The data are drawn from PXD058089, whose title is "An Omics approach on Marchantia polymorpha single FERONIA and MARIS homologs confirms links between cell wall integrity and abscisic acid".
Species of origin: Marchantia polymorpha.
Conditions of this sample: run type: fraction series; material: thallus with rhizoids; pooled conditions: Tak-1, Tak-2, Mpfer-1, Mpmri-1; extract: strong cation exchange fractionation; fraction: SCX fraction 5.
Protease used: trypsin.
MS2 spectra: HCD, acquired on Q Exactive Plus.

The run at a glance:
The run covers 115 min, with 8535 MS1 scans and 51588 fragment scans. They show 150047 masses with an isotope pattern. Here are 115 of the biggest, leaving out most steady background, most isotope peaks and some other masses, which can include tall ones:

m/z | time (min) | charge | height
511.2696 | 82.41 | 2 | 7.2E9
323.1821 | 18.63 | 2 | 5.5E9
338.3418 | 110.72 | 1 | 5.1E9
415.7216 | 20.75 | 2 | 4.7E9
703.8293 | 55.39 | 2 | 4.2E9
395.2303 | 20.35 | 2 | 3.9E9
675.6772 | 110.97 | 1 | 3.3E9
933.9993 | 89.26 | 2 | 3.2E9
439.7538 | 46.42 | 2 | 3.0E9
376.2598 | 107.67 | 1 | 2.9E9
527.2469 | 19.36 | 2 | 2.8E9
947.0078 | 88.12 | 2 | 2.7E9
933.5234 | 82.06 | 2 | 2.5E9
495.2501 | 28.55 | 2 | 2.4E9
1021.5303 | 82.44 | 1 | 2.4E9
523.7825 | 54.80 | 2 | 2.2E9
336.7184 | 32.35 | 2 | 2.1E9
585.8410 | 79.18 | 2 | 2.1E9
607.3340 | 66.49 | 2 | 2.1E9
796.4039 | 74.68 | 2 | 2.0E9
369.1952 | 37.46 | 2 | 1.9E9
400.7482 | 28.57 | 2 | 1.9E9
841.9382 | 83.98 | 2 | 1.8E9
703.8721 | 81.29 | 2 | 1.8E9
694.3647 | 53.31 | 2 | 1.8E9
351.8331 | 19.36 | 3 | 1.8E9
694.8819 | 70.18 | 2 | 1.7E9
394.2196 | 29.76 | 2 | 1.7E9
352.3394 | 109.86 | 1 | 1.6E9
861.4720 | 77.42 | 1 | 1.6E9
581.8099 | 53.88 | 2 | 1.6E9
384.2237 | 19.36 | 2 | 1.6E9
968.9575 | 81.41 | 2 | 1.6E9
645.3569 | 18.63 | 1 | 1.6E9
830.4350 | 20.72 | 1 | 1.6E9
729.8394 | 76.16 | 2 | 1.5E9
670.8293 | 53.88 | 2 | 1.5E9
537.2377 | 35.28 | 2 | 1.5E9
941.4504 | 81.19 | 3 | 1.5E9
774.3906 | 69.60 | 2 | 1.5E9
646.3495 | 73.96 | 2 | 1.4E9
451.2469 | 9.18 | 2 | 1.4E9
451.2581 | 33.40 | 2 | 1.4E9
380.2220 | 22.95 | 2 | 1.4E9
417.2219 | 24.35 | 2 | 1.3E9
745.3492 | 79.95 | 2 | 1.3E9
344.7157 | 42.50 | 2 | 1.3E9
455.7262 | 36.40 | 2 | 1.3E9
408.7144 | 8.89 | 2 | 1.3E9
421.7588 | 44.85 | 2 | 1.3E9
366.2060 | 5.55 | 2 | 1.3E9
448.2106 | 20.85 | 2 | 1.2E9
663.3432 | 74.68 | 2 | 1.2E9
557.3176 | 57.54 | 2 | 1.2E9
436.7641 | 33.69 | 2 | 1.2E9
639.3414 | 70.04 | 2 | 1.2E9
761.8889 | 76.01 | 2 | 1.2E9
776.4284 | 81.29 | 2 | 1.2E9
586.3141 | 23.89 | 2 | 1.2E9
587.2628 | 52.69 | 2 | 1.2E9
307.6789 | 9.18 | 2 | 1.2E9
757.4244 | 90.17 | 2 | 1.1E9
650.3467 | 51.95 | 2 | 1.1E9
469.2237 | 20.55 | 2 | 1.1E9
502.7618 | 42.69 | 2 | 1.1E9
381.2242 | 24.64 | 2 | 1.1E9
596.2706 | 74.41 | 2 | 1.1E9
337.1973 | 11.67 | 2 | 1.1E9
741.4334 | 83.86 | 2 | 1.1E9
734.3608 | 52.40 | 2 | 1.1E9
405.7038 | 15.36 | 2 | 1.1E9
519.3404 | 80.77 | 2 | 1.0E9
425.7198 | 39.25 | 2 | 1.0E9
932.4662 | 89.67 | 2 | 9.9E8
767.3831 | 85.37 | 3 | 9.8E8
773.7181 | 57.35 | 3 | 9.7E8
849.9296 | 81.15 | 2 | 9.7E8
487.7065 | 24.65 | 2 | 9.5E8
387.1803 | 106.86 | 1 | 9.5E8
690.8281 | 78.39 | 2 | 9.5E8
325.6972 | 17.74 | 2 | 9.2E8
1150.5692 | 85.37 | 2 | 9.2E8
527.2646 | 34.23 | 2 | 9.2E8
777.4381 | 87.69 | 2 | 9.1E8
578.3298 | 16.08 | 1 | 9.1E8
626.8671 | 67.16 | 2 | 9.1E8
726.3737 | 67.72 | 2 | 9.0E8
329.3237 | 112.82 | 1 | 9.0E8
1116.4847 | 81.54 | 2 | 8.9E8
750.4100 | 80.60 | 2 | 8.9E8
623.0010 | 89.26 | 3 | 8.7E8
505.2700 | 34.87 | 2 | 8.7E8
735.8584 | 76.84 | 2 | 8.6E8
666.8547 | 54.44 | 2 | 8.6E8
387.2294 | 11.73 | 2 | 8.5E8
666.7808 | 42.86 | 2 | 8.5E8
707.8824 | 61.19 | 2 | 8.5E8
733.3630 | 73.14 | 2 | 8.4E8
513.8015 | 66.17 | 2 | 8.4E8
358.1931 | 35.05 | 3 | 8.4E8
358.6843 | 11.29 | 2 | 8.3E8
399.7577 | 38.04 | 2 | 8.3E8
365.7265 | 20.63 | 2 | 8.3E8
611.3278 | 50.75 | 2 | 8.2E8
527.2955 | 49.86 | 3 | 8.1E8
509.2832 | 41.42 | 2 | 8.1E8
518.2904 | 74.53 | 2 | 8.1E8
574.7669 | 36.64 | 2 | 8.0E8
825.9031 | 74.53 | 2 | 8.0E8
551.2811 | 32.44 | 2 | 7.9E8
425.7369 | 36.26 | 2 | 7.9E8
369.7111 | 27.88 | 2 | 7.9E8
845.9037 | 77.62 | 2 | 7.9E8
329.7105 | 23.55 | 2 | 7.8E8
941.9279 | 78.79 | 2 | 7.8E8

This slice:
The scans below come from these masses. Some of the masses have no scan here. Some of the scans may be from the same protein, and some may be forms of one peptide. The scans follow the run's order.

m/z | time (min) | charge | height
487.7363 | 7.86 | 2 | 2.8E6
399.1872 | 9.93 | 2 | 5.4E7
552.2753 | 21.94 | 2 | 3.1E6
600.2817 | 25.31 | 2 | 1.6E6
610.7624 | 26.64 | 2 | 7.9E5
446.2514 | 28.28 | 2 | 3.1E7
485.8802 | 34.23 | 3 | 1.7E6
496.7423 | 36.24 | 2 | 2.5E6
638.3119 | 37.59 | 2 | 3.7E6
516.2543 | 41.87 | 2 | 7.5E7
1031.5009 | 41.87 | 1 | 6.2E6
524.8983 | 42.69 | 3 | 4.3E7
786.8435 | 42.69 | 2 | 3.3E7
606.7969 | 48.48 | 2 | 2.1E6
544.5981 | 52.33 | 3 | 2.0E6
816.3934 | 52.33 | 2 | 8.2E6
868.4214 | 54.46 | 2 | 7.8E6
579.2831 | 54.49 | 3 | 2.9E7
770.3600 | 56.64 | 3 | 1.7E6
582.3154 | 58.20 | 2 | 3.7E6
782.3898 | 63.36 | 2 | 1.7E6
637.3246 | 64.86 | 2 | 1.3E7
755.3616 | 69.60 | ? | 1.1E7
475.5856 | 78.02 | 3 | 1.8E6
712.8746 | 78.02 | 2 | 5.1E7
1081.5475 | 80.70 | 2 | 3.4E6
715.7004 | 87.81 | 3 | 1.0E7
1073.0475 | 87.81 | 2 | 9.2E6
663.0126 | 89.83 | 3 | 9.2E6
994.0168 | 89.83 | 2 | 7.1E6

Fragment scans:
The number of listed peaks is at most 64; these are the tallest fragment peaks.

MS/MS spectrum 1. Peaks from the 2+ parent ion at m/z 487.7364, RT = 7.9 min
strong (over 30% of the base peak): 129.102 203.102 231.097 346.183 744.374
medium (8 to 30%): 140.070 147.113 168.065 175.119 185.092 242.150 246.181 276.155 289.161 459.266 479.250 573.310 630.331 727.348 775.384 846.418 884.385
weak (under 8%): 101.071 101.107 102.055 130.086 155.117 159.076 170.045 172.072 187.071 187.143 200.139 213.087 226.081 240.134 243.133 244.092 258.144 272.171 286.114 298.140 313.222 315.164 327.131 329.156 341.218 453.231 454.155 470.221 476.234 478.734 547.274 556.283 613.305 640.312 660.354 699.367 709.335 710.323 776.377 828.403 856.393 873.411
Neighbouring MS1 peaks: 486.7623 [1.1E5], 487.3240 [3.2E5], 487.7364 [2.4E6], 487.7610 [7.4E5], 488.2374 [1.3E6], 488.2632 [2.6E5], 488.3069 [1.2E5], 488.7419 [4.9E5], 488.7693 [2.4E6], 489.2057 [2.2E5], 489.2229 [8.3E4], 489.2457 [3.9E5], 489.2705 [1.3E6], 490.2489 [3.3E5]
Likeliest peptide: TENGNLGGGR
Probability correct: 99%
Protein: PGG domain-containing protein (MARPO_0035s0001, A0A2R6X543)
Annotation:
immonium E: 102.055
int(NG): 172.072
y1: 175.119
a2: 203.102
b2-H2O: 213.087
int(EN-H2O): 226.081
b2: 231.097
int(EN): 244.092
int(NGN): 286.114
y3: 289.161
b3-H2O: 327.131
y4-NH3: 329.156
y4: 346.183
y5: 459.266
p-H2O^2+: 478.734
y6-NH3: 556.283
y6: 573.310
y7-NH3: 613.305
y7: 630.331
y8-NH3: 727.348
y8: 744.374
y9-NH3: 856.393
y9: 873.411

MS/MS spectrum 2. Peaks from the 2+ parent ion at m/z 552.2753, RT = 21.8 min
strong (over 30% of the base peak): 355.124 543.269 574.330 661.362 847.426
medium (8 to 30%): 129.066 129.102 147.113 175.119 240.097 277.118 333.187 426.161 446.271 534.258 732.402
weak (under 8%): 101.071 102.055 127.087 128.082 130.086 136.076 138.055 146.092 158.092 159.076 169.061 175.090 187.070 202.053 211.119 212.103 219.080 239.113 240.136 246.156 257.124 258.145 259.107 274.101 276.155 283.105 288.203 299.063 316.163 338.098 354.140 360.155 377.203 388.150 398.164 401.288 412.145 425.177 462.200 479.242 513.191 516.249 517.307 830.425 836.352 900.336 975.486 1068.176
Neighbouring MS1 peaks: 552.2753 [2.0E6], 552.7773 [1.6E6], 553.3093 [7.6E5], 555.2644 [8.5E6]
Likeliest peptide: QQDASGALSAR
Probability correct: 99%
Protein: Serine/threonine-protein kinase BSK1-like TPR repeats domain-containing protein (MARPO_0028s0042, A0A2R6X9G3)
Annotation:
a1: 101.071
int(GA): 129.066
y1-NH3: 158.092
int(AS): 159.076
y1: 175.119
int(DA): 187.070
b2-H2O: 239.113
b2-NH3: 240.097
y2: 246.156
b2: 257.124
int(DAS): 274.101
y3-NH3: 316.163
y3: 333.187
b3-H2O: 354.140
b3-NH3: 355.124
b4-H2O: 425.177
b4-NH3: 426.161
y4: 446.271
y10-H2O^2+: 479.242
b5-NH3: 513.191
y5: 517.307
p-H2O^2+: 543.269
y6: 574.330
y7: 661.362
y8: 732.402
y9: 847.426
y10: 975.486

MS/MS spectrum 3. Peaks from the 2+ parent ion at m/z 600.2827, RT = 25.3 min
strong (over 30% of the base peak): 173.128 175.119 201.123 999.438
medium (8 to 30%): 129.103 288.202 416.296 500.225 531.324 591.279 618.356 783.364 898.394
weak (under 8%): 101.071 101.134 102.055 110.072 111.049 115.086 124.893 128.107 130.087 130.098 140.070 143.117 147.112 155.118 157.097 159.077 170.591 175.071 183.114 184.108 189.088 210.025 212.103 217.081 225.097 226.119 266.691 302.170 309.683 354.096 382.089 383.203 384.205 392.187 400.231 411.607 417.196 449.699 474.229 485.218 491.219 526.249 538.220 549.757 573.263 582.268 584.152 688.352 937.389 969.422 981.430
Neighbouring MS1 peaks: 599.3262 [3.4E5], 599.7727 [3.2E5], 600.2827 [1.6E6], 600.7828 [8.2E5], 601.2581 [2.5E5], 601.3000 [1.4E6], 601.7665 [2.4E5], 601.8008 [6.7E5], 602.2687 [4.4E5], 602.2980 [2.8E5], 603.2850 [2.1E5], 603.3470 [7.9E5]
Likeliest peptide: unassigned

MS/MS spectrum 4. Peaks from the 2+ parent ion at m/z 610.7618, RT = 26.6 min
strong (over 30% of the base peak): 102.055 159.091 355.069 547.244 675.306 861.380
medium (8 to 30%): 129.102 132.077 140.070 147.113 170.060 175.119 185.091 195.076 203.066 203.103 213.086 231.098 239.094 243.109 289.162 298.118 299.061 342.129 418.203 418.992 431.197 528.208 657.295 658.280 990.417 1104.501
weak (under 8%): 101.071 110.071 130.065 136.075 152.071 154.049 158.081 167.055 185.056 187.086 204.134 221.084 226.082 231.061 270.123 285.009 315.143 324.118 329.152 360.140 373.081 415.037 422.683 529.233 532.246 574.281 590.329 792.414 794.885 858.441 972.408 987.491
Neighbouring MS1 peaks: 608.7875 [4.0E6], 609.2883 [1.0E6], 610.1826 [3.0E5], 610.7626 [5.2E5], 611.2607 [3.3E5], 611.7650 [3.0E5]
Likeliest peptide: ETEWQEENR
Probability correct: 99%
Protein: DNA-directed RNA polymerase III subunit RPC5 (AXG93_2584s1190, A0A176VJC8)
Annotation:
immonium Q: 101.071
a1: 102.055
immonium W: 159.091
y1: 175.119
a2: 203.103
b2-H2O: 213.086
b2: 231.098
y2: 289.162
int(WQ): 315.143
y5-H2O^2+: 329.152
b3-H2O: 342.129
b3: 360.140
y3: 418.203
y6-NH3^2+: 422.683
y6^2+: 431.197
b4-H2O: 528.208
y4-H2O: 529.233
y4: 547.244
y5-H2O: 657.295
y5-NH3: 658.280
y5: 675.306
y6: 861.380
y7-H2O: 972.408
y7: 990.417

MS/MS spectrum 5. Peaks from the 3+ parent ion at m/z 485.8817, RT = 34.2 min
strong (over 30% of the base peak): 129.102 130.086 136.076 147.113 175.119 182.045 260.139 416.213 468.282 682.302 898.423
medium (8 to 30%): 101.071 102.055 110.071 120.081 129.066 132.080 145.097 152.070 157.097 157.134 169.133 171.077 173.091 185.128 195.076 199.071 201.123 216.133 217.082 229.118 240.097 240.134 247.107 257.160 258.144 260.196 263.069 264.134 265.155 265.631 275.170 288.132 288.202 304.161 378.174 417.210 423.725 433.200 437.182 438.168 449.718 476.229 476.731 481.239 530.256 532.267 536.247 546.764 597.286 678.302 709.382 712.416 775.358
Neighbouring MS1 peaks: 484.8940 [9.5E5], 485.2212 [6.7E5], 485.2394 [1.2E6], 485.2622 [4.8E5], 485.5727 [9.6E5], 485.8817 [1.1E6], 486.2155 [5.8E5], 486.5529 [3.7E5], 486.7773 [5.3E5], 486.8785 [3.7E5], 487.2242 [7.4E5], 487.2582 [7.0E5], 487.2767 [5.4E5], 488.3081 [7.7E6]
Likeliest peptide: DM[Oxidation]TMDHGTYLQK
Probability correct: 99%
Protein: Glycosyltransferase (AXG93_523s1000, A0A176VW66)
Annotation:
immonium Q: 101.071
immonium H: 110.071
y1-H2O: 129.102
y1-NH3: 130.086
immonium Y: 136.076
y1: 147.113
b2-CH4SO: 199.071
y2-H2O: 257.160
y2-NH3: 258.144
b2: 263.069
y2: 275.170
y7^2+: 423.725
y8^2+: 481.239
y9^2+: 546.764
y10^2+: 597.286
y6: 709.382

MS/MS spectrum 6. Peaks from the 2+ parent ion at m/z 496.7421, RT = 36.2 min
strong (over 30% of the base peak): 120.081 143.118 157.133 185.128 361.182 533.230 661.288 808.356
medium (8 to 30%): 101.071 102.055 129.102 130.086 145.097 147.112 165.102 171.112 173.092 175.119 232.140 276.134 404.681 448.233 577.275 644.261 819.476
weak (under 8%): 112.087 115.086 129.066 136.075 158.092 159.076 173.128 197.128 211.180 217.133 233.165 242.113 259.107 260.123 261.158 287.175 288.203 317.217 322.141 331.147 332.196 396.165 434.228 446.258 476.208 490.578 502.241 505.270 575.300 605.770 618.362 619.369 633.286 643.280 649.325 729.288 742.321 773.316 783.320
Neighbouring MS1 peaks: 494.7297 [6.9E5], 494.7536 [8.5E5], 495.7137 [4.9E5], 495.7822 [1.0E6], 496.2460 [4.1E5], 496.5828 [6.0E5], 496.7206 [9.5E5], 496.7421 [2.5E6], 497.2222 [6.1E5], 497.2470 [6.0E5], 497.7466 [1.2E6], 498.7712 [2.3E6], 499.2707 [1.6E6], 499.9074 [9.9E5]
Likeliest peptide: ALFQGDEGR
Probability correct: 99%
Protein: Glycosyltransferase (AXG93_523s1000, A0A176VW66)
Annotation:
immonium Q: 101.071
immonium E: 102.055
immonium R-NH3: 112.087
immonium F: 120.081
a2: 157.133
y1-NH3: 158.092
y1: 175.119
b2: 185.128
y2: 232.140
int(LF-CO): 233.165
int(LF): 261.158
int(FQ): 276.134
y6-H2O^2+: 322.141
y6^2+: 331.147
b3: 332.196
y3: 361.182
y7-NH3^2+: 396.165
y7^2+: 404.681
y4: 476.208
y5: 533.230
y6-H2O: 643.280
y6-NH3: 644.261
y6: 661.288
y7: 808.356

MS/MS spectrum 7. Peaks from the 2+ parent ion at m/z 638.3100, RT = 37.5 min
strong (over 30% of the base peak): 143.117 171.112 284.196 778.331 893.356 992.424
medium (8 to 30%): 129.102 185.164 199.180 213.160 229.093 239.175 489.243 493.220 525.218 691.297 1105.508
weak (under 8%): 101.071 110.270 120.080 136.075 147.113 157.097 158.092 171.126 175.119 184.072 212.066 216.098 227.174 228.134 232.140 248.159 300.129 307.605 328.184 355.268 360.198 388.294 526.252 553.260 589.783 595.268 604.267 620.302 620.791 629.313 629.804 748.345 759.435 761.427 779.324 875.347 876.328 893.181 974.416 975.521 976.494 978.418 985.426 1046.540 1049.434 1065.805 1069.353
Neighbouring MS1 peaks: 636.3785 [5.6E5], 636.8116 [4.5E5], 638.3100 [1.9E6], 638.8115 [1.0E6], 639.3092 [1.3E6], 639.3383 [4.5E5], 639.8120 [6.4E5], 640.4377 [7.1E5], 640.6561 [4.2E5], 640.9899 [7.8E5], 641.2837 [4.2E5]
Likeliest peptide: GIIVDSSDEQGR
Probability correct: 99%
Protein: Uncharacterized protein (AXG93_3256s1460, A0A176VIY5)
Annotation:
immonium Q: 101.071
a2: 143.117
y1-NH3: 158.092
b2: 171.112
y1: 175.119
int(IV-CO): 185.164
int(II-CO): 199.180
int(IV): 213.160
int(II): 227.174
y2: 232.140
b3: 284.196
int(IVD): 328.184
y3: 360.198
y4: 489.243
y10^2+: 553.260
y5: 604.267
p-NH3^2+: 629.804
y6: 691.297
y7: 778.331
y8-H2O: 875.347
y8-NH3: 876.328
y8: 893.356
y9-H2O: 974.416
y9: 992.424
y10: 1105.508

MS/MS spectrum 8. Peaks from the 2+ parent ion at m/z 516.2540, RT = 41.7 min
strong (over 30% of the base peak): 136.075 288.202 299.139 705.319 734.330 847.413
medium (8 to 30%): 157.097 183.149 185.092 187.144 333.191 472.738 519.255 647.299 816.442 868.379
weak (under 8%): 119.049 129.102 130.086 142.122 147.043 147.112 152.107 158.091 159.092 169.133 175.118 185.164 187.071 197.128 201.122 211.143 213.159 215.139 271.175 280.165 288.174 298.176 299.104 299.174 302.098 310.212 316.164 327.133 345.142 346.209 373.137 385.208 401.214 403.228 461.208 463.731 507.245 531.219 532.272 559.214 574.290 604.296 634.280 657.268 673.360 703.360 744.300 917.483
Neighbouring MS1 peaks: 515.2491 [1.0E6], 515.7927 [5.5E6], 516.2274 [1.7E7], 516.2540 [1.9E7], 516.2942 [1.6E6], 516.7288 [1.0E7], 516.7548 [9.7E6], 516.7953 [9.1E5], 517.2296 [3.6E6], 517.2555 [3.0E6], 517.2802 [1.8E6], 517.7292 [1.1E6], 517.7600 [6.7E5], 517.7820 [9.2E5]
Likeliest peptide: SPLSDEDLR
Probability correct: 99%
Protein: Glucose-6-phosphate 1-dehydrogenase (Mp_7g18890, A0AAF6C188)
Annotation:
a2: 157.097
y1-NH3: 158.091
y1: 175.118
b2: 185.092
y2-NH3: 271.175
b3-H2O: 280.165
y2: 288.202
b3: 298.176
b4: 385.208
y3: 403.228
y8-H2O^2+: 463.731
y8^2+: 472.738
p-H2O^2+: 507.245
y4: 532.272
y5: 647.299
int(PLSDED): 657.268
y6: 734.330
b7: 744.300
y7: 847.413
Likely interfering peptide: YYADGEWK (2+), giving y1 147.112, b2 327.133, y2 333.191, y4 519.255, y5 634.280, y6 705.319, y7 868.379

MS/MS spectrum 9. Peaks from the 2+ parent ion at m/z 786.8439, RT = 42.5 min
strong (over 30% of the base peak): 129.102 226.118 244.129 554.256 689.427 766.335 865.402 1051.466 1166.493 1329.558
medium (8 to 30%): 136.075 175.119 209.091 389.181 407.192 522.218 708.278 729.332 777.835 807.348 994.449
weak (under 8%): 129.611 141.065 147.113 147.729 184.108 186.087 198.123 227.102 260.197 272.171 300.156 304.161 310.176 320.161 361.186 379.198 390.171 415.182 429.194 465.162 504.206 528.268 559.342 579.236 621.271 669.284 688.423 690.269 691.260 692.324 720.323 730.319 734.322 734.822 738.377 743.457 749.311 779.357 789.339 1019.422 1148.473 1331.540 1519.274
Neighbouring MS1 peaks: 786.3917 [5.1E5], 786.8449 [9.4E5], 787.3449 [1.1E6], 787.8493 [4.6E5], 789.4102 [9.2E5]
Likeliest peptide: DKYDGEVPDSYER
Probability correct: 99%
Protein: Glucose-6-phosphate 1-dehydrogenase (Mp_7g18890, A0AAF6C188)
Annotation:
immonium Y: 136.075
y1: 175.119
b2-H2O: 226.118
b2-NH3: 227.102
b2: 244.129
y2: 304.161
a3: 379.198
b3-H2O: 389.181
b3: 407.192
int(YDGE): 465.162
b4-H2O: 504.206
b4: 522.218
y4: 554.256
b5: 579.236
y5: 669.284
b6-H2O: 690.269
b6-NH3: 691.260
b6: 708.278
y12-H2O^2+: 720.323
y12^2+: 729.332
y6-NH3: 749.311
y6: 766.335
p-H2O^2+: 777.835
a7: 779.357
b7-H2O: 789.339
b7: 807.348
y7: 865.402
y8: 994.449
b9: 1019.422
y9: 1051.466
y10-H2O: 1148.473
y10: 1166.493
y11: 1329.558

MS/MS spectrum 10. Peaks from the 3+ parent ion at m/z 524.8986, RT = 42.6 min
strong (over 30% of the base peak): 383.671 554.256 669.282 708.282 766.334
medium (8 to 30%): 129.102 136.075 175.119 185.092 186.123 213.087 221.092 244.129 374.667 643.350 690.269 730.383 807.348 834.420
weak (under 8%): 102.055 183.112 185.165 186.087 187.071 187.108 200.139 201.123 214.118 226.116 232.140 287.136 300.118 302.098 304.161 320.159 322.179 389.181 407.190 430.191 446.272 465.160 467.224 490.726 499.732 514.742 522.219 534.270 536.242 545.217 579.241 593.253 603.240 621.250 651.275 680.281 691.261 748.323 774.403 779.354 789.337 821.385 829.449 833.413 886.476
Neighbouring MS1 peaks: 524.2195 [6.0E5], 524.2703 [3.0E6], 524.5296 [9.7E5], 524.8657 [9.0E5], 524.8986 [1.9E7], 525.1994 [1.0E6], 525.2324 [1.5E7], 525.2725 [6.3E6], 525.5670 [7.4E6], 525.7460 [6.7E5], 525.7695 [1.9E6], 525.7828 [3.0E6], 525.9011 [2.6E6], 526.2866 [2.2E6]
Same neutral mass as scan 9, in a different charge state and at about the same time. Recurring here: that scan's b5, b6, b7, y1, y2, y4, y5 and y6.
Likeliest peptide: DKYDGEVPDSYER
Probability correct: 99%
Protein: Glucose-6-phosphate 1-dehydrogenase (Mp_7g18890, A0AAF6C188)
Annotation:
immonium E: 102.055
immonium Y: 136.075
y1: 175.119
int(PD-CO): 185.092
int(GE): 187.071
int(PD): 213.087
b2-H2O: 226.116
b2: 244.129
y2-NH3: 287.136
int(PDS): 300.118
int(DGE): 302.098
y2: 304.161
y6-H2O^2+: 374.667
y6^2+: 383.671
b3-H2O: 389.181
b3: 407.190
int(YDGE): 465.160
y3: 467.224
b4: 522.219
y4-H2O: 536.242
b10-NH3^2+: 545.217
y4: 554.256
b5: 579.241
y5-H2O: 651.275
y5: 669.282
b6-H2O: 690.269
b6-NH3: 691.261
b6: 708.282
y6-H2O: 748.323
y6: 766.334
a7: 779.354
b7-H2O: 789.337
b7: 807.348

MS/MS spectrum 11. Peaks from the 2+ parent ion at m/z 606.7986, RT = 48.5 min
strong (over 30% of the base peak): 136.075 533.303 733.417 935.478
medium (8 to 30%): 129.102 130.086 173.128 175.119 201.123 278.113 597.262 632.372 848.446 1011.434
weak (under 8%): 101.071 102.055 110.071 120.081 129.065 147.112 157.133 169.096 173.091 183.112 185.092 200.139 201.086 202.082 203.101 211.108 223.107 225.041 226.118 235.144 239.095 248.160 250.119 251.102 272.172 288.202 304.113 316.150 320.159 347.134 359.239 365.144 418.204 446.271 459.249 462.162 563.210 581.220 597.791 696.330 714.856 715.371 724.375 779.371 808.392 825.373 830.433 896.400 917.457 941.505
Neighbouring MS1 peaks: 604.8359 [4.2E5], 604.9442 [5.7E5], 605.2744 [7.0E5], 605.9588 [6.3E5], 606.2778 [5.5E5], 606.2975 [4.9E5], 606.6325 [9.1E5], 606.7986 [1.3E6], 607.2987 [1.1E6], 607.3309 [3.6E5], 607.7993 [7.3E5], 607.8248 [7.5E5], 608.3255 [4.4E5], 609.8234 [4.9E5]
Likeliest peptide: GGYSDTVSSAIR
Probability correct: 99%
Protein: RING-type domain-containing protein (AXG93_2016s1280, A0A176VWE2)
Annotation:
immonium Y: 136.075
int(TV-CO): 173.128
y1: 175.119
int(TV-H2O): 183.112
int(TV): 201.123
int(YS-CO): 223.107
a3: 250.119
int(YS): 251.102
b3: 278.113
y2: 288.202
int(SDT): 304.113
int(DTV): 316.150
b4-H2O: 347.134
y3: 359.239
b4: 365.144
y4: 446.271
b5-H2O: 462.162
y5: 533.303
b6-H2O: 563.210
b6: 581.220
p-H2O^2+: 597.791
y6: 632.372
y7: 733.417
y8-H2O: 830.433
y8: 848.446
y9: 935.478

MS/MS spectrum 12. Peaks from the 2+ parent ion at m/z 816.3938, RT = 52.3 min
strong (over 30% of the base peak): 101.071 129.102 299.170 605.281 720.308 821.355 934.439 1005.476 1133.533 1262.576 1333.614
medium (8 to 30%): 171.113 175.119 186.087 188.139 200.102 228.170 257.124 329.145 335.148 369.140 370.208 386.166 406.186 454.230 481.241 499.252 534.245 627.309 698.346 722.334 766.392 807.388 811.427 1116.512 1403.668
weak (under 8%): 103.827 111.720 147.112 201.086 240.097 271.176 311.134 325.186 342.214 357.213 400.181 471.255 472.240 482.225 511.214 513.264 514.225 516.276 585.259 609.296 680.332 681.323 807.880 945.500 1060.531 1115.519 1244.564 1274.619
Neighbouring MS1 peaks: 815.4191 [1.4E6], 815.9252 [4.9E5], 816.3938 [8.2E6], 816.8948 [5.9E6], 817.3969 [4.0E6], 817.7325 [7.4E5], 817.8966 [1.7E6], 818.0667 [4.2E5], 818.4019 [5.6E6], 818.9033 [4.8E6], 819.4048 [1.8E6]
Likeliest peptide: IGQAEQALTDAQAC[Carbamidomethyl]R
Probability correct: 99%
Protein: Serine/threonine-protein kinase BSK1-like TPR repeats domain-containing protein (MARPO_0028s0042, A0A2R6X9G3)
Annotation:
immonium Q: 101.071
b2: 171.113
y1: 175.119
int(GQ): 186.087
int(QA): 200.102
int(AE): 201.086
int(GQA): 257.124
a3: 271.176
b3: 299.170
int(QAE-H2O): 311.134
int(QAE): 329.145
y2: 335.148
a4: 342.214
b4: 370.208
int(GQAE): 386.166
int(AEQA): 400.181
y3: 406.186
a5: 471.255
b5-H2O: 481.241
b5-NH3: 482.225
b5: 499.252
y4: 534.245
y5: 605.281
b6-H2O: 609.296
b6: 627.309
b7-H2O: 680.332
b7-NH3: 681.323
b7: 698.346
y6: 720.308
y13-H2O^2+: 722.334
p-H2O^2+: 807.388
p-NH3^2+: 807.880
b8: 811.427
y7: 821.355
y8: 934.439
y9: 1005.476
y10-H2O: 1115.519
y10-NH3: 1116.512
y10: 1133.533
y11-H2O: 1244.564
y11: 1262.576
y12: 1333.614

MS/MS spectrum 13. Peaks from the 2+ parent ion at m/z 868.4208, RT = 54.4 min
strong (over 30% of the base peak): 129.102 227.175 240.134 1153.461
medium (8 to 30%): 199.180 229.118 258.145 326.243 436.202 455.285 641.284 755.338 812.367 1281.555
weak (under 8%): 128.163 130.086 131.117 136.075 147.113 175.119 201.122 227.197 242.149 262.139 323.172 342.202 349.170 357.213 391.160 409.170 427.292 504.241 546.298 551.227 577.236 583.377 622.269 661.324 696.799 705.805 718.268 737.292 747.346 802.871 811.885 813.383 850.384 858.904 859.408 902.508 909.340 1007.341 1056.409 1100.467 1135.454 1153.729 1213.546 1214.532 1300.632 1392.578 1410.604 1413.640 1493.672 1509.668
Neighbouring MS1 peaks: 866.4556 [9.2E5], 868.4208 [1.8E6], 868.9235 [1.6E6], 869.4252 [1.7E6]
Likeliest peptide: LIVEKPFGDDADSSDK
Probability correct: 99%
Protein: Glucose-6-phosphate 1-dehydrogenase (Mp_7g18890, A0AAF6C188)
Annotation:
y1-H2O: 129.102
y1-NH3: 130.086
y1: 147.113
a2: 199.180
int(VE-CO): 201.122
b2: 227.175
int(VE): 229.118
int(EK-H2O): 240.134
int(EK): 258.145
y2: 262.139
b3: 326.243
int(IVE): 342.202
y3: 349.170
int(VEK): 357.213
a4: 427.292
y4: 436.202
b4: 455.285
y5: 551.227
y11^2+: 577.236
b5: 583.377
y6: 622.269
y12^2+: 641.284
y13-H2O^2+: 696.799
y13^2+: 705.805
y7: 737.292
y14^2+: 755.338
y15-H2O^2+: 802.871
y15^2+: 811.885
p-H2O^2+: 859.408
y9: 909.340
y10: 1056.409
y11-H2O: 1135.454
y11: 1153.461
y12: 1281.555
b12: 1300.632
y13-H2O: 1392.578
y13: 1410.604
y14: 1509.668

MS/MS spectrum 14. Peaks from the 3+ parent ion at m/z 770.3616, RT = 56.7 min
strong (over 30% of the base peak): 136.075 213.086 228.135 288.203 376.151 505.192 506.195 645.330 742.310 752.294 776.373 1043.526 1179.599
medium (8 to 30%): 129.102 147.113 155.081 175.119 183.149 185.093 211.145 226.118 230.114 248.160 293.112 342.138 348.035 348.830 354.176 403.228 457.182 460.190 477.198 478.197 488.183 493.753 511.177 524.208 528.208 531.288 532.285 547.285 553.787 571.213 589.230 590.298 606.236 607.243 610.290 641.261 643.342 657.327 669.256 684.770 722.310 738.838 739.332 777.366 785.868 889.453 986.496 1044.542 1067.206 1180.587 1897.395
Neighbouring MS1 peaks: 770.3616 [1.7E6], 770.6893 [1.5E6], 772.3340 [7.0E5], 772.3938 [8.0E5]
Likeliest peptide: GPAQQQEPSNNDGPLMNQDIR
Probability correct: 90%
Protein: Translation initiation factor IF-3 (AXG93_3857s1270, A0A176W3B0)
Annotation:
b2: 155.081
y1: 175.119
b3: 226.118
y2: 288.203
b4: 354.176
y3: 403.228
y8^2+: 493.753
y4: 531.288
b6: 610.290
y5: 645.330
b7-NH3: 722.310
b7: 739.332
y6: 776.373
y14^2+: 785.868
y7: 889.453
y8: 986.496
y9: 1043.526

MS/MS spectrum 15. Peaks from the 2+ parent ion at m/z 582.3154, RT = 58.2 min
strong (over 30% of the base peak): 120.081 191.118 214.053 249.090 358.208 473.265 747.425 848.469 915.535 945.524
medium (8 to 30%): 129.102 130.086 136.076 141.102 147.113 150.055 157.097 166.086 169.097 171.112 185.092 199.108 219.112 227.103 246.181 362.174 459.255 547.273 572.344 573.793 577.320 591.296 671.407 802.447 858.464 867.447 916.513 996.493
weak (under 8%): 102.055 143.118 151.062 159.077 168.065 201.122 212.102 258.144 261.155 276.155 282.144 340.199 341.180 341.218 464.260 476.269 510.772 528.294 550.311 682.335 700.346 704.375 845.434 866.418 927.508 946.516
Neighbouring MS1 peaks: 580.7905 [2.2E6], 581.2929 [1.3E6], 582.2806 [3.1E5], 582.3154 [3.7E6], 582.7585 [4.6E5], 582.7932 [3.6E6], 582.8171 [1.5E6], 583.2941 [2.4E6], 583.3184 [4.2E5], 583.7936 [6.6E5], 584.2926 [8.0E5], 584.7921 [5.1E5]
Likeliest peptide: TM[Oxidation]IMVLTPNK
Probability correct: 90%
Protein: Translation initiation factor IF-3 (AXG93_3857s1270, A0A176W3B0)
Annotation:
y1-H2O: 129.102
y1-NH3: 130.086
y1: 147.113
b2-CH4SO: 185.092
b2: 249.090
y2: 261.155
y3-H2O: 340.199
y3-NH3: 341.180
y3: 358.208
b3: 362.174
y4: 459.255
p-CH4SO^2+: 550.311
y5: 572.344
p-NH3^2+: 573.793
y6: 671.407
y7: 802.447
y8: 915.535

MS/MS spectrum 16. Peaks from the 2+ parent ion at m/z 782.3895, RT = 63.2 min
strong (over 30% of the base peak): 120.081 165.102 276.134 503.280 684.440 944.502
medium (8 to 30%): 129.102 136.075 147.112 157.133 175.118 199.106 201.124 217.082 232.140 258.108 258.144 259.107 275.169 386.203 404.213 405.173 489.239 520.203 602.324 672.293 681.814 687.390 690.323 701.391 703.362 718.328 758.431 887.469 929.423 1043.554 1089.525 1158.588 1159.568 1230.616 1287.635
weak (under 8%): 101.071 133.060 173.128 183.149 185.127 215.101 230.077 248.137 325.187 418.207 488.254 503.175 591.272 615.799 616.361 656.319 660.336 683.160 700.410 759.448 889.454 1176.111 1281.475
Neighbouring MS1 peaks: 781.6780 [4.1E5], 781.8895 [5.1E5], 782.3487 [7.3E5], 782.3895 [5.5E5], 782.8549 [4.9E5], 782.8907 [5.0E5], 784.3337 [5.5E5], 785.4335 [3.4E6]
Likeliest peptide: FQEDVGEAAIVEQK picked at isotope +1
Probability correct: 99%
Protein: Translation initiation factor IF-3 (AXG93_3857s1270, A0A176W3B0)
Annotation:
immonium Q: 101.071
immonium F: 120.081
y1-H2O: 129.102
y1: 147.112
int(AI-CO): 157.133
int(AI): 185.127
int(DV): 215.101
a2: 248.137
int(QE): 258.108
y2-NH3: 258.144
b2-NH3: 259.107
y2: 275.169
b2: 276.134
y3-H2O: 386.203
y3: 404.213
b3: 405.173
b4-NH3: 503.175
y4: 503.280
b4: 520.203
y5: 616.361
y6: 687.390
y7: 758.431
y8: 887.469
y9: 944.502
y10: 1043.554
y11: 1158.588
b11: 1159.568
y12: 1287.635

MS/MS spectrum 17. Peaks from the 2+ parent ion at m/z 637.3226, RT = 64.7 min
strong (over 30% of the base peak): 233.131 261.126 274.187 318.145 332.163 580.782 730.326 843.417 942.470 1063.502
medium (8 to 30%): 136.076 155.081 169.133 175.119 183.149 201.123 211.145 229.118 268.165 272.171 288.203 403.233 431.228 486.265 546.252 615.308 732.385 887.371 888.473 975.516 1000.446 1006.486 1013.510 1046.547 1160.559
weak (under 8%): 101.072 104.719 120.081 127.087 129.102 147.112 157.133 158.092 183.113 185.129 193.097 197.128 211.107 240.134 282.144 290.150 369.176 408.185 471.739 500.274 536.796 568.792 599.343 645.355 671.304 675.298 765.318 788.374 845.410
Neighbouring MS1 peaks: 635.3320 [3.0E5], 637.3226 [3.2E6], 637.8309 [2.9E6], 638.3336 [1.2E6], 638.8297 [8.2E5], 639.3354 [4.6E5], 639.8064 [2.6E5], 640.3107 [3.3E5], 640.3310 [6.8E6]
Likeliest peptide: IPGYLDEPDVR
Probability correct: 99%
Protein: Glucose-6-phosphate 1-dehydrogenase (Mp_7g18890, A0AAF6C188)
Annotation:
int(PG-CO): 127.087
immonium Y: 136.076
int(PG): 155.081
y1-NH3: 158.092
y1: 175.119
a2: 183.149
b2: 211.145
b3: 268.165
y2: 274.187
int(PGY): 318.145
a4: 403.233
b4: 431.228
y4: 486.265
int(PGYLD): 546.252
y10^2+: 580.782
y5: 615.308
int(PGYLDE): 675.298
b7: 788.374
y7: 843.417
y8: 1006.486
y9: 1063.502
y10: 1160.559
Likely interfering peptide: EVASGVSIEDIR (2+), giving b2 229.118, y2 288.203, y5 645.355, y6 732.385, y8 888.473, y10 1046.547

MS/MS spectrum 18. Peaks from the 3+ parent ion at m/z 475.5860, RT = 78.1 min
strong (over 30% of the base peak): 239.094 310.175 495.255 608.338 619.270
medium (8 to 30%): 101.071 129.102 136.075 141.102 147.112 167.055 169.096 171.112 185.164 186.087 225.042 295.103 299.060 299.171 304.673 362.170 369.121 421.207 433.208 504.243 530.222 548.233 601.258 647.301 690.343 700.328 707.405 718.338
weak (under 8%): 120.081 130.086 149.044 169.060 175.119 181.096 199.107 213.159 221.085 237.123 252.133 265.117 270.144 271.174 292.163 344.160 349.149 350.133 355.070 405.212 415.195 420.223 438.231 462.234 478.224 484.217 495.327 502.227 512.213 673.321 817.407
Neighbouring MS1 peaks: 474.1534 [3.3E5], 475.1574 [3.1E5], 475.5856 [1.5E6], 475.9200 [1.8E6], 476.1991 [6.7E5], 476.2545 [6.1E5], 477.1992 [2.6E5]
Likeliest peptide: APTYADVVLGQYK
Probability correct: 99%
Protein: Glucose-6-phosphate 1-dehydrogenase (Mp_7g18890, A0AAF6C188)
Annotation:
immonium Q: 101.071
y1-H2O: 129.102
y1-NH3: 130.086
immonium Y: 136.075
a2: 141.102
y1: 147.112
b2: 169.096
int(LG): 171.112
int(PT-H2O): 181.096
int(VL-CO): 185.164
int(GQ): 186.087
int(PT): 199.107
int(VL): 213.159
int(TY-CO): 237.123
b3-H2O: 252.133
int(TY): 265.117
b3: 270.144
y2-H2O: 292.163
int(LGQ): 299.171
y5^2+: 304.673
y2: 310.175
int(PTY-H2O): 344.160
int(GQY): 349.149
int(YAD): 350.133
int(PTY): 362.170
a4: 405.212
b4-H2O: 415.195
y3-H2O: 420.223
y3-NH3: 421.207
b4: 433.208
y3: 438.231
int(LGQY): 462.234
y4-NH3: 478.224
y4: 495.255
b5: 504.243
int(PTYAD): 548.233
b6-H2O: 601.258
y5: 608.338
b6: 619.270
int(PTYADV): 647.301
a7: 690.343
b7-H2O: 700.328
y6: 707.405
b7: 718.338
b8: 817.407

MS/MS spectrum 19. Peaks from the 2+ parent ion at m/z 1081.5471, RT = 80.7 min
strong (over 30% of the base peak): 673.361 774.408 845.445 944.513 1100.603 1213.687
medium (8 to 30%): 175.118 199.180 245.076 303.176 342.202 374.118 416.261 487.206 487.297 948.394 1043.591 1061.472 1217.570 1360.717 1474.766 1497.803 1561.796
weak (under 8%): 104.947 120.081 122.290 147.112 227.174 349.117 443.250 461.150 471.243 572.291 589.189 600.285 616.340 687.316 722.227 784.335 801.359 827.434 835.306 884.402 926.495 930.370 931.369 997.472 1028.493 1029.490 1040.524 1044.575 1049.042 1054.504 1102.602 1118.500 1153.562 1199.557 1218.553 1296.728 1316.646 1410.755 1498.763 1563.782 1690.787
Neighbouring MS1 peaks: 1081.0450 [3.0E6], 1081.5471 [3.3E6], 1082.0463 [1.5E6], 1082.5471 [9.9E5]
Likeliest peptide: LLDEESNM[Oxidation]LGVVATGEALQR picked at isotope +1
Probability correct: 99%
Protein: Translation initiation factor IF-3 (AXG93_3857s1270, A0A176W3B0)
Annotation:
y1: 175.118
a2: 199.180
b2: 227.174
int(DE): 245.076
y2: 303.176
b3: 342.202
int(SNM[Oxidation]): 349.117
int(DEE): 374.118
y3: 416.261
a4: 443.250
int(DEES): 461.150
b4: 471.243
int(LDEE): 487.206
y4: 487.297
a5: 572.291
b5: 600.285
y5: 616.340
y6: 673.361
b6: 687.316
y7: 774.408
b7-NH3: 784.335
b7: 801.359
y8-H2O: 827.434
y8: 845.445
b8-CH4SO: 884.402
y9-H2O: 926.495
b8-NH3: 931.369
y9: 944.513
b8: 948.394
p-CH4SO^2+: 1049.042
b10-CH4SO: 1054.504
b9: 1061.472
y11: 1100.603
b10: 1118.500
b11-CH4SO: 1153.562
b11-H2O: 1199.557
y12: 1213.687
b11: 1217.570
y13-CH4SO: 1296.728
b12: 1316.646
y13: 1360.717
y14: 1474.766
y15-CH4SO: 1497.803
y15: 1561.796

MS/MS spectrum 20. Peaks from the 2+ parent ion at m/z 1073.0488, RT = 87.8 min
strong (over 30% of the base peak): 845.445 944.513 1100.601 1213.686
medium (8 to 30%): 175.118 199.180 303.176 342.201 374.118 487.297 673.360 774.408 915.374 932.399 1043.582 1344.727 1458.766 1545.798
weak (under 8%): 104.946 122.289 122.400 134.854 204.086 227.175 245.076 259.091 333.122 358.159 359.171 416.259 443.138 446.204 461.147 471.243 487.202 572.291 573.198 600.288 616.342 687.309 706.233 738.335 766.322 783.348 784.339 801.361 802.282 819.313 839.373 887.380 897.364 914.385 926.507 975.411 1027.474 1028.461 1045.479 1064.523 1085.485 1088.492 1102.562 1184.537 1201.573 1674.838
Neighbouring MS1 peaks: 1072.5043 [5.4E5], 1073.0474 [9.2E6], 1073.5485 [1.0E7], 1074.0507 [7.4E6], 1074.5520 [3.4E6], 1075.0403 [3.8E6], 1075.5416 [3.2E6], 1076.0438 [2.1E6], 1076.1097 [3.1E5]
Likeliest peptide: LLDEESNMLGVVATGEALQR
Probability correct: 99%
Protein: Translation initiation factor IF-3 (AXG93_3857s1270, A0A176W3B0)
Annotation:
y1: 175.118
a2: 199.180
b2: 227.175
int(DE): 245.076
int(EE): 259.091
y2: 303.176
int(SNM): 333.122
b3: 342.201
int(LDE): 358.159
int(NML): 359.171
int(DEE): 374.118
y3: 416.259
int(SNML): 446.204
int(DEES): 461.147
b4: 471.243
int(LDEE): 487.202
y4: 487.297
a5: 572.291
b5: 600.288
y5: 616.342
y6: 673.360
y7: 774.408
b7-H2O: 783.348
b7-NH3: 784.339
b7: 801.361
y8: 845.445
b8-H2O: 914.385
b8-NH3: 915.374
y9-H2O: 926.507
b8: 932.399
y9: 944.513
b9-H2O: 1027.474
b9-NH3: 1028.461
y10: 1043.582
b9: 1045.479
p-NH3^2+: 1064.523
b10-NH3: 1085.485
y11: 1100.601
b11-NH3: 1184.537
b11: 1201.573
y12: 1213.686
y13: 1344.727
y14: 1458.766
y15: 1545.798
y16: 1674.838

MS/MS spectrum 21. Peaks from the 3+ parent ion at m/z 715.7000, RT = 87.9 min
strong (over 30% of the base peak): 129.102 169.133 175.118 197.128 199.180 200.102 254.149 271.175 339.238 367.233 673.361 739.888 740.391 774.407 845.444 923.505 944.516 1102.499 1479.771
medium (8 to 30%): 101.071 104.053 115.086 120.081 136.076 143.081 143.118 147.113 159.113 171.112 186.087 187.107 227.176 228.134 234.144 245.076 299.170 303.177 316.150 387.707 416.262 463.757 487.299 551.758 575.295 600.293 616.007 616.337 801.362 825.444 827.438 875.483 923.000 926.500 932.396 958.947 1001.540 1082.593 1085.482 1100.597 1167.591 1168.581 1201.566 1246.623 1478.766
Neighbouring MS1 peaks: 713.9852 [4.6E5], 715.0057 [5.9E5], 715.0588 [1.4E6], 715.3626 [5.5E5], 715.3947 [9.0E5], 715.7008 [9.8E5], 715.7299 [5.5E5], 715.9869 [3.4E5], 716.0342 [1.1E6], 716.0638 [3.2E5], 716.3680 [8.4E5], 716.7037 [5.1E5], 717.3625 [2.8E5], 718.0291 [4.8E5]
Same neutral mass as scan 20, in a different charge state and at about the same time. Shared peaks include scan 20's y3, y4, y5, y6, y7, y8, y9 and y11.
Likeliest peptide: LLDEESNMLGVVATGEALQR
Probability correct: 99%
Protein: Translation initiation factor IF-3 (AXG93_3857s1270, A0A176W3B0)
Annotation:
immonium Q: 101.071
immonium M: 104.053
y1: 175.118
a2: 199.180
b2: 227.176
y2: 303.177
y7^2+: 387.707
y3: 416.262
y9-H2O^2+: 463.757
y4: 487.299
b5: 600.293
y5: 616.337
y6: 673.361
y7: 774.407
b7: 801.362
y8-H2O: 827.438
y8: 845.444
y9-H2O: 926.500
b8: 932.396
y9: 944.516
y11-H2O: 1082.593
b10-NH3: 1085.482
y11: 1100.597
b10: 1102.499
b11: 1201.566

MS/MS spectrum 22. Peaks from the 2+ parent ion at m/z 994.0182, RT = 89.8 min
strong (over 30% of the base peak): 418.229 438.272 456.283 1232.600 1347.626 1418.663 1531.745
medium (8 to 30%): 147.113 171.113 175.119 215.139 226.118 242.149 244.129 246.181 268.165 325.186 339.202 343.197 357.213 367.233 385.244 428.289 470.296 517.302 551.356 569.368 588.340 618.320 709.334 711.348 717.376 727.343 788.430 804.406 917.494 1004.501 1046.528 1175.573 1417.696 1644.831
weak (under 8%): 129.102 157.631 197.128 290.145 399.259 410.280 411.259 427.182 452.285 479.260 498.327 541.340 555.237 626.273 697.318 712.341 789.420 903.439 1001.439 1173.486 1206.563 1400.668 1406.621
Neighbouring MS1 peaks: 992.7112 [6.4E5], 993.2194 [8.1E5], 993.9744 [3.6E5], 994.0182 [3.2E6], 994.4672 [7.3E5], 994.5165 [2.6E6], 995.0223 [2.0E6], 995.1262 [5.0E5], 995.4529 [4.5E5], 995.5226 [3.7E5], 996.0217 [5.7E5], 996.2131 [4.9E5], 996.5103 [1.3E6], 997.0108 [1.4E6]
Likeliest peptide: VAATLIADGEELSEAVGDVK
Probability correct: 99%
Protein: Serine/threonine-protein kinase BSK1-like TPR repeats domain-containing protein (MARPO_0028s0042, A0A2R6X9G3)
Annotation:
y1-H2O: 129.102
y1: 147.113
b2: 171.113
int(TL-H2O): 197.128
int(TL): 215.139
int(AAT-H2O): 226.118
b3: 242.149
int(AAT): 244.129
y2: 246.181
b4-H2O: 325.186
b4: 343.197
int(AATL): 357.213
int(ATLI): 399.259
y4: 418.229
a5: 428.289
b5-H2O: 438.272
b5: 456.283
y5: 517.302
b6-H2O: 551.356
b6: 569.368
y6: 588.340
y7: 717.376
y8: 804.406
y9: 917.494
y10: 1046.528
y11: 1175.573
y12: 1232.600
y13: 1347.626
y14: 1418.663
y15: 1531.745
y16: 1644.831

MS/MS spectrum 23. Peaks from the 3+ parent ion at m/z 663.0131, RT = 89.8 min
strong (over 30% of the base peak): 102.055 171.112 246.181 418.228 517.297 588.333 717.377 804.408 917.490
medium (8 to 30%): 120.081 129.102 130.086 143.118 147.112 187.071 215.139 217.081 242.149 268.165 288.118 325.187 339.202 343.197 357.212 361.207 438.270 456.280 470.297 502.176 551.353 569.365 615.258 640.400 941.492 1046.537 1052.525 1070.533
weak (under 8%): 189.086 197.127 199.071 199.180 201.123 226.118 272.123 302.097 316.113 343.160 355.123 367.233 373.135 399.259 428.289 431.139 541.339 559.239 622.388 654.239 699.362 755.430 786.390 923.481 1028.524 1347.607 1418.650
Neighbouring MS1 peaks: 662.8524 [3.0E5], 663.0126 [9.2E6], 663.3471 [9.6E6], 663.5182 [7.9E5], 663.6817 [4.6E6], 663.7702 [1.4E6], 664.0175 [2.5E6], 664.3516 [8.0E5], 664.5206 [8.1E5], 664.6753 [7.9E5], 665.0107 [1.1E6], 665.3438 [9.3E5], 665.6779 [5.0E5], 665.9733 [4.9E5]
The same neutral mass as scan 22, at another charge and at about the same time. Recurring here: scan 22's y4, y5, y6, y7, y8, y9, y10 and y14.
Likeliest peptide: VAATLIADGEELSEAVGDVK
Probability correct: 99%
Protein: Serine/threonine-protein kinase BSK1-like TPR repeats domain-containing protein (MARPO_0028s0042, A0A2R6X9G3)
Annotation:
immonium E: 102.055
y1-H2O: 129.102
y1-NH3: 130.086
a2: 143.118
y1: 147.112
b2: 171.112
int(AD): 187.071
int(SE-CO): 189.086
int(TL-H2O): 197.127
int(SE-H2O): 199.071
int(LS): 201.123
int(TL): 215.139
int(SE): 217.081
b3: 242.149
y2: 246.181
int(VGD): 272.123
int(SEA): 288.118
int(DGE): 302.097
int(GEE): 316.113
b4-H2O: 325.187
int(AVGD): 343.160
b4: 343.197
int(AATL): 357.212
y3: 361.207
int(ADGE): 373.135
int(ATLI): 399.259
y4: 418.228
int(DGEE): 431.139
b5-H2O: 438.270
b5: 456.280
y5: 517.297
b6-H2O: 551.353
b6: 569.365
y6: 588.333
b7-H2O: 622.388
b7: 640.400
y7-H2O: 699.362
y7: 717.377
b8: 755.430
y8-H2O: 786.390
y8: 804.408
y9: 917.490
b10-H2O: 923.481
b10: 941.492
y10-H2O: 1028.524
y10: 1046.537
b11-H2O: 1052.525
b11: 1070.533
y14: 1418.650

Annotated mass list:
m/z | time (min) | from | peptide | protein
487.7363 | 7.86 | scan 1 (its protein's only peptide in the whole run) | TENGNLGGGR | PGG domain-containing protein (A0A2R6X543) (rests on one peptide)
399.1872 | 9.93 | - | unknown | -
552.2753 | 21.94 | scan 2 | QQDASGALSAR | Serine/threonine-protein kinase BSK1-like TPR repeats domain-containing protein (A0A2R6X9G3)
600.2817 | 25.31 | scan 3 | unknown | -
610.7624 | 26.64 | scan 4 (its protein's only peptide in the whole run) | ETEWQEENR | DNA-directed RNA polymerase III subunit RPC5 (A0A176VJC8) (rests on one peptide)
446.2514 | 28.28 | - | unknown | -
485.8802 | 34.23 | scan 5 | DM[Oxidation]TMDHGTYLQK | Glycosyltransferase (A0A176VW66)
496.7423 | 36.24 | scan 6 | ALFQGDEGR | Glycosyltransferase (A0A176VW66)
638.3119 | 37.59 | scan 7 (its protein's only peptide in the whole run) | GIIVDSSDEQGR | Uncharacterized protein (A0A176VIY5) (rests on one peptide)
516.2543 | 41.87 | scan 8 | SPLSDEDLR | Glucose-6-phosphate 1-dehydrogenase (A0AAF6C188)
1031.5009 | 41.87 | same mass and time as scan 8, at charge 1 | SPLSDEDLR | Glucose-6-phosphate 1-dehydrogenase (A0AAF6C188)
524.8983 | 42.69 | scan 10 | DKYDGEVPDSYER | Glucose-6-phosphate 1-dehydrogenase (A0AAF6C188)
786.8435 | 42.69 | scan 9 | DKYDGEVPDSYER | Glucose-6-phosphate 1-dehydrogenase (A0AAF6C188)
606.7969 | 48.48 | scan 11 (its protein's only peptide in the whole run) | GGYSDTVSSAIR | RING-type domain-containing protein (A0A176VWE2) (rests on one peptide)
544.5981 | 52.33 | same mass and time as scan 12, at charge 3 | IGQAEQALTDAQAC[Carbamidomethyl]R | Serine/threonine-protein kinase BSK1-like TPR repeats domain-containing protein (A0A2R6X9G3)
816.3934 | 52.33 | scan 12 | IGQAEQALTDAQAC[Carbamidomethyl]R | Serine/threonine-protein kinase BSK1-like TPR repeats domain-containing protein (A0A2R6X9G3)
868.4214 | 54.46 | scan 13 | LIVEKPFGDDADSSDK | Glucose-6-phosphate 1-dehydrogenase (A0AAF6C188)
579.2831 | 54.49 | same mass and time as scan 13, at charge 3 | LIVEKPFGDDADSSDK | Glucose-6-phosphate 1-dehydrogenase (A0AAF6C188)
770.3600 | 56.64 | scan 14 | GPAQQQEPSNNDGPLMNQDIR | Translation initiation factor IF-3 (A0A176W3B0)
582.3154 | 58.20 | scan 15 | TM[Oxidation]IMVLTPNK | Translation initiation factor IF-3 (A0A176W3B0)
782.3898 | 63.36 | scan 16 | FQEDVGEAAIVEQK picked at isotope +1 | Translation initiation factor IF-3 (A0A176W3B0)
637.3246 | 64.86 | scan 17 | IPGYLDEPDVR | Glucose-6-phosphate 1-dehydrogenase (A0AAF6C188)
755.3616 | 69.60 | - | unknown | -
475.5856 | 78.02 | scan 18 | APTYADVVLGQYK | Glucose-6-phosphate 1-dehydrogenase (A0AAF6C188)
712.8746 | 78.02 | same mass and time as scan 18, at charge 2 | APTYADVVLGQYK | Glucose-6-phosphate 1-dehydrogenase (A0AAF6C188)
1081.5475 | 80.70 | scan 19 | LLDEESNM[Oxidation]LGVVATGEALQR picked at isotope +1 | Translation initiation factor IF-3 (A0A176W3B0)
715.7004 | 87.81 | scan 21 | LLDEESNMLGVVATGEALQR | Translation initiation factor IF-3 (A0A176W3B0)
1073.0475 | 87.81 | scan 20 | LLDEESNMLGVVATGEALQR | Translation initiation factor IF-3 (A0A176W3B0)
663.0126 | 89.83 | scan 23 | VAATLIADGEELSEAVGDVK | Serine/threonine-protein kinase BSK1-like TPR repeats domain-containing protein (A0A2R6X9G3)
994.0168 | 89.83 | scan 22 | VAATLIADGEELSEAVGDVK | Serine/threonine-protein kinase BSK1-like TPR repeats domain-containing protein (A0A2R6X9G3)

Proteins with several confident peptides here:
- Scans 2, 12, 22 and 23: 3 peptides of Serine/threonine-protein kinase BSK1-like TPR repeats domain-containing protein (MARPO_0028s0042, A0A2R6X9G3). These scans cover residues 6-16, 36-55 and 387-401 of its 462 residues.
- Scans 5 and 6: 2 peptides of Glycosyltransferase (AXG93_523s1000, A0A176VW66). These scans cover residues 220-231 and 459-467 of its 536 residues.
- Scans 8, 9, 10, 13, 17 and 18: 5 peptides of Glucose-6-phosphate 1-dehydrogenase (Mp_7g18890, A0AAF6C188). These scans cover residues 211-219, 309-324, 441-453, 464-474 and 577-589 of its 656 residues.
- Scans 14, 15, 16, 19, 20 and 21: 4 peptides of Translation initiation factor IF-3 (AXG93_3857s1270, A0A176W3B0). These scans cover residues 98-118, 124-143, 248-261 and 268-277 of its 318 residues.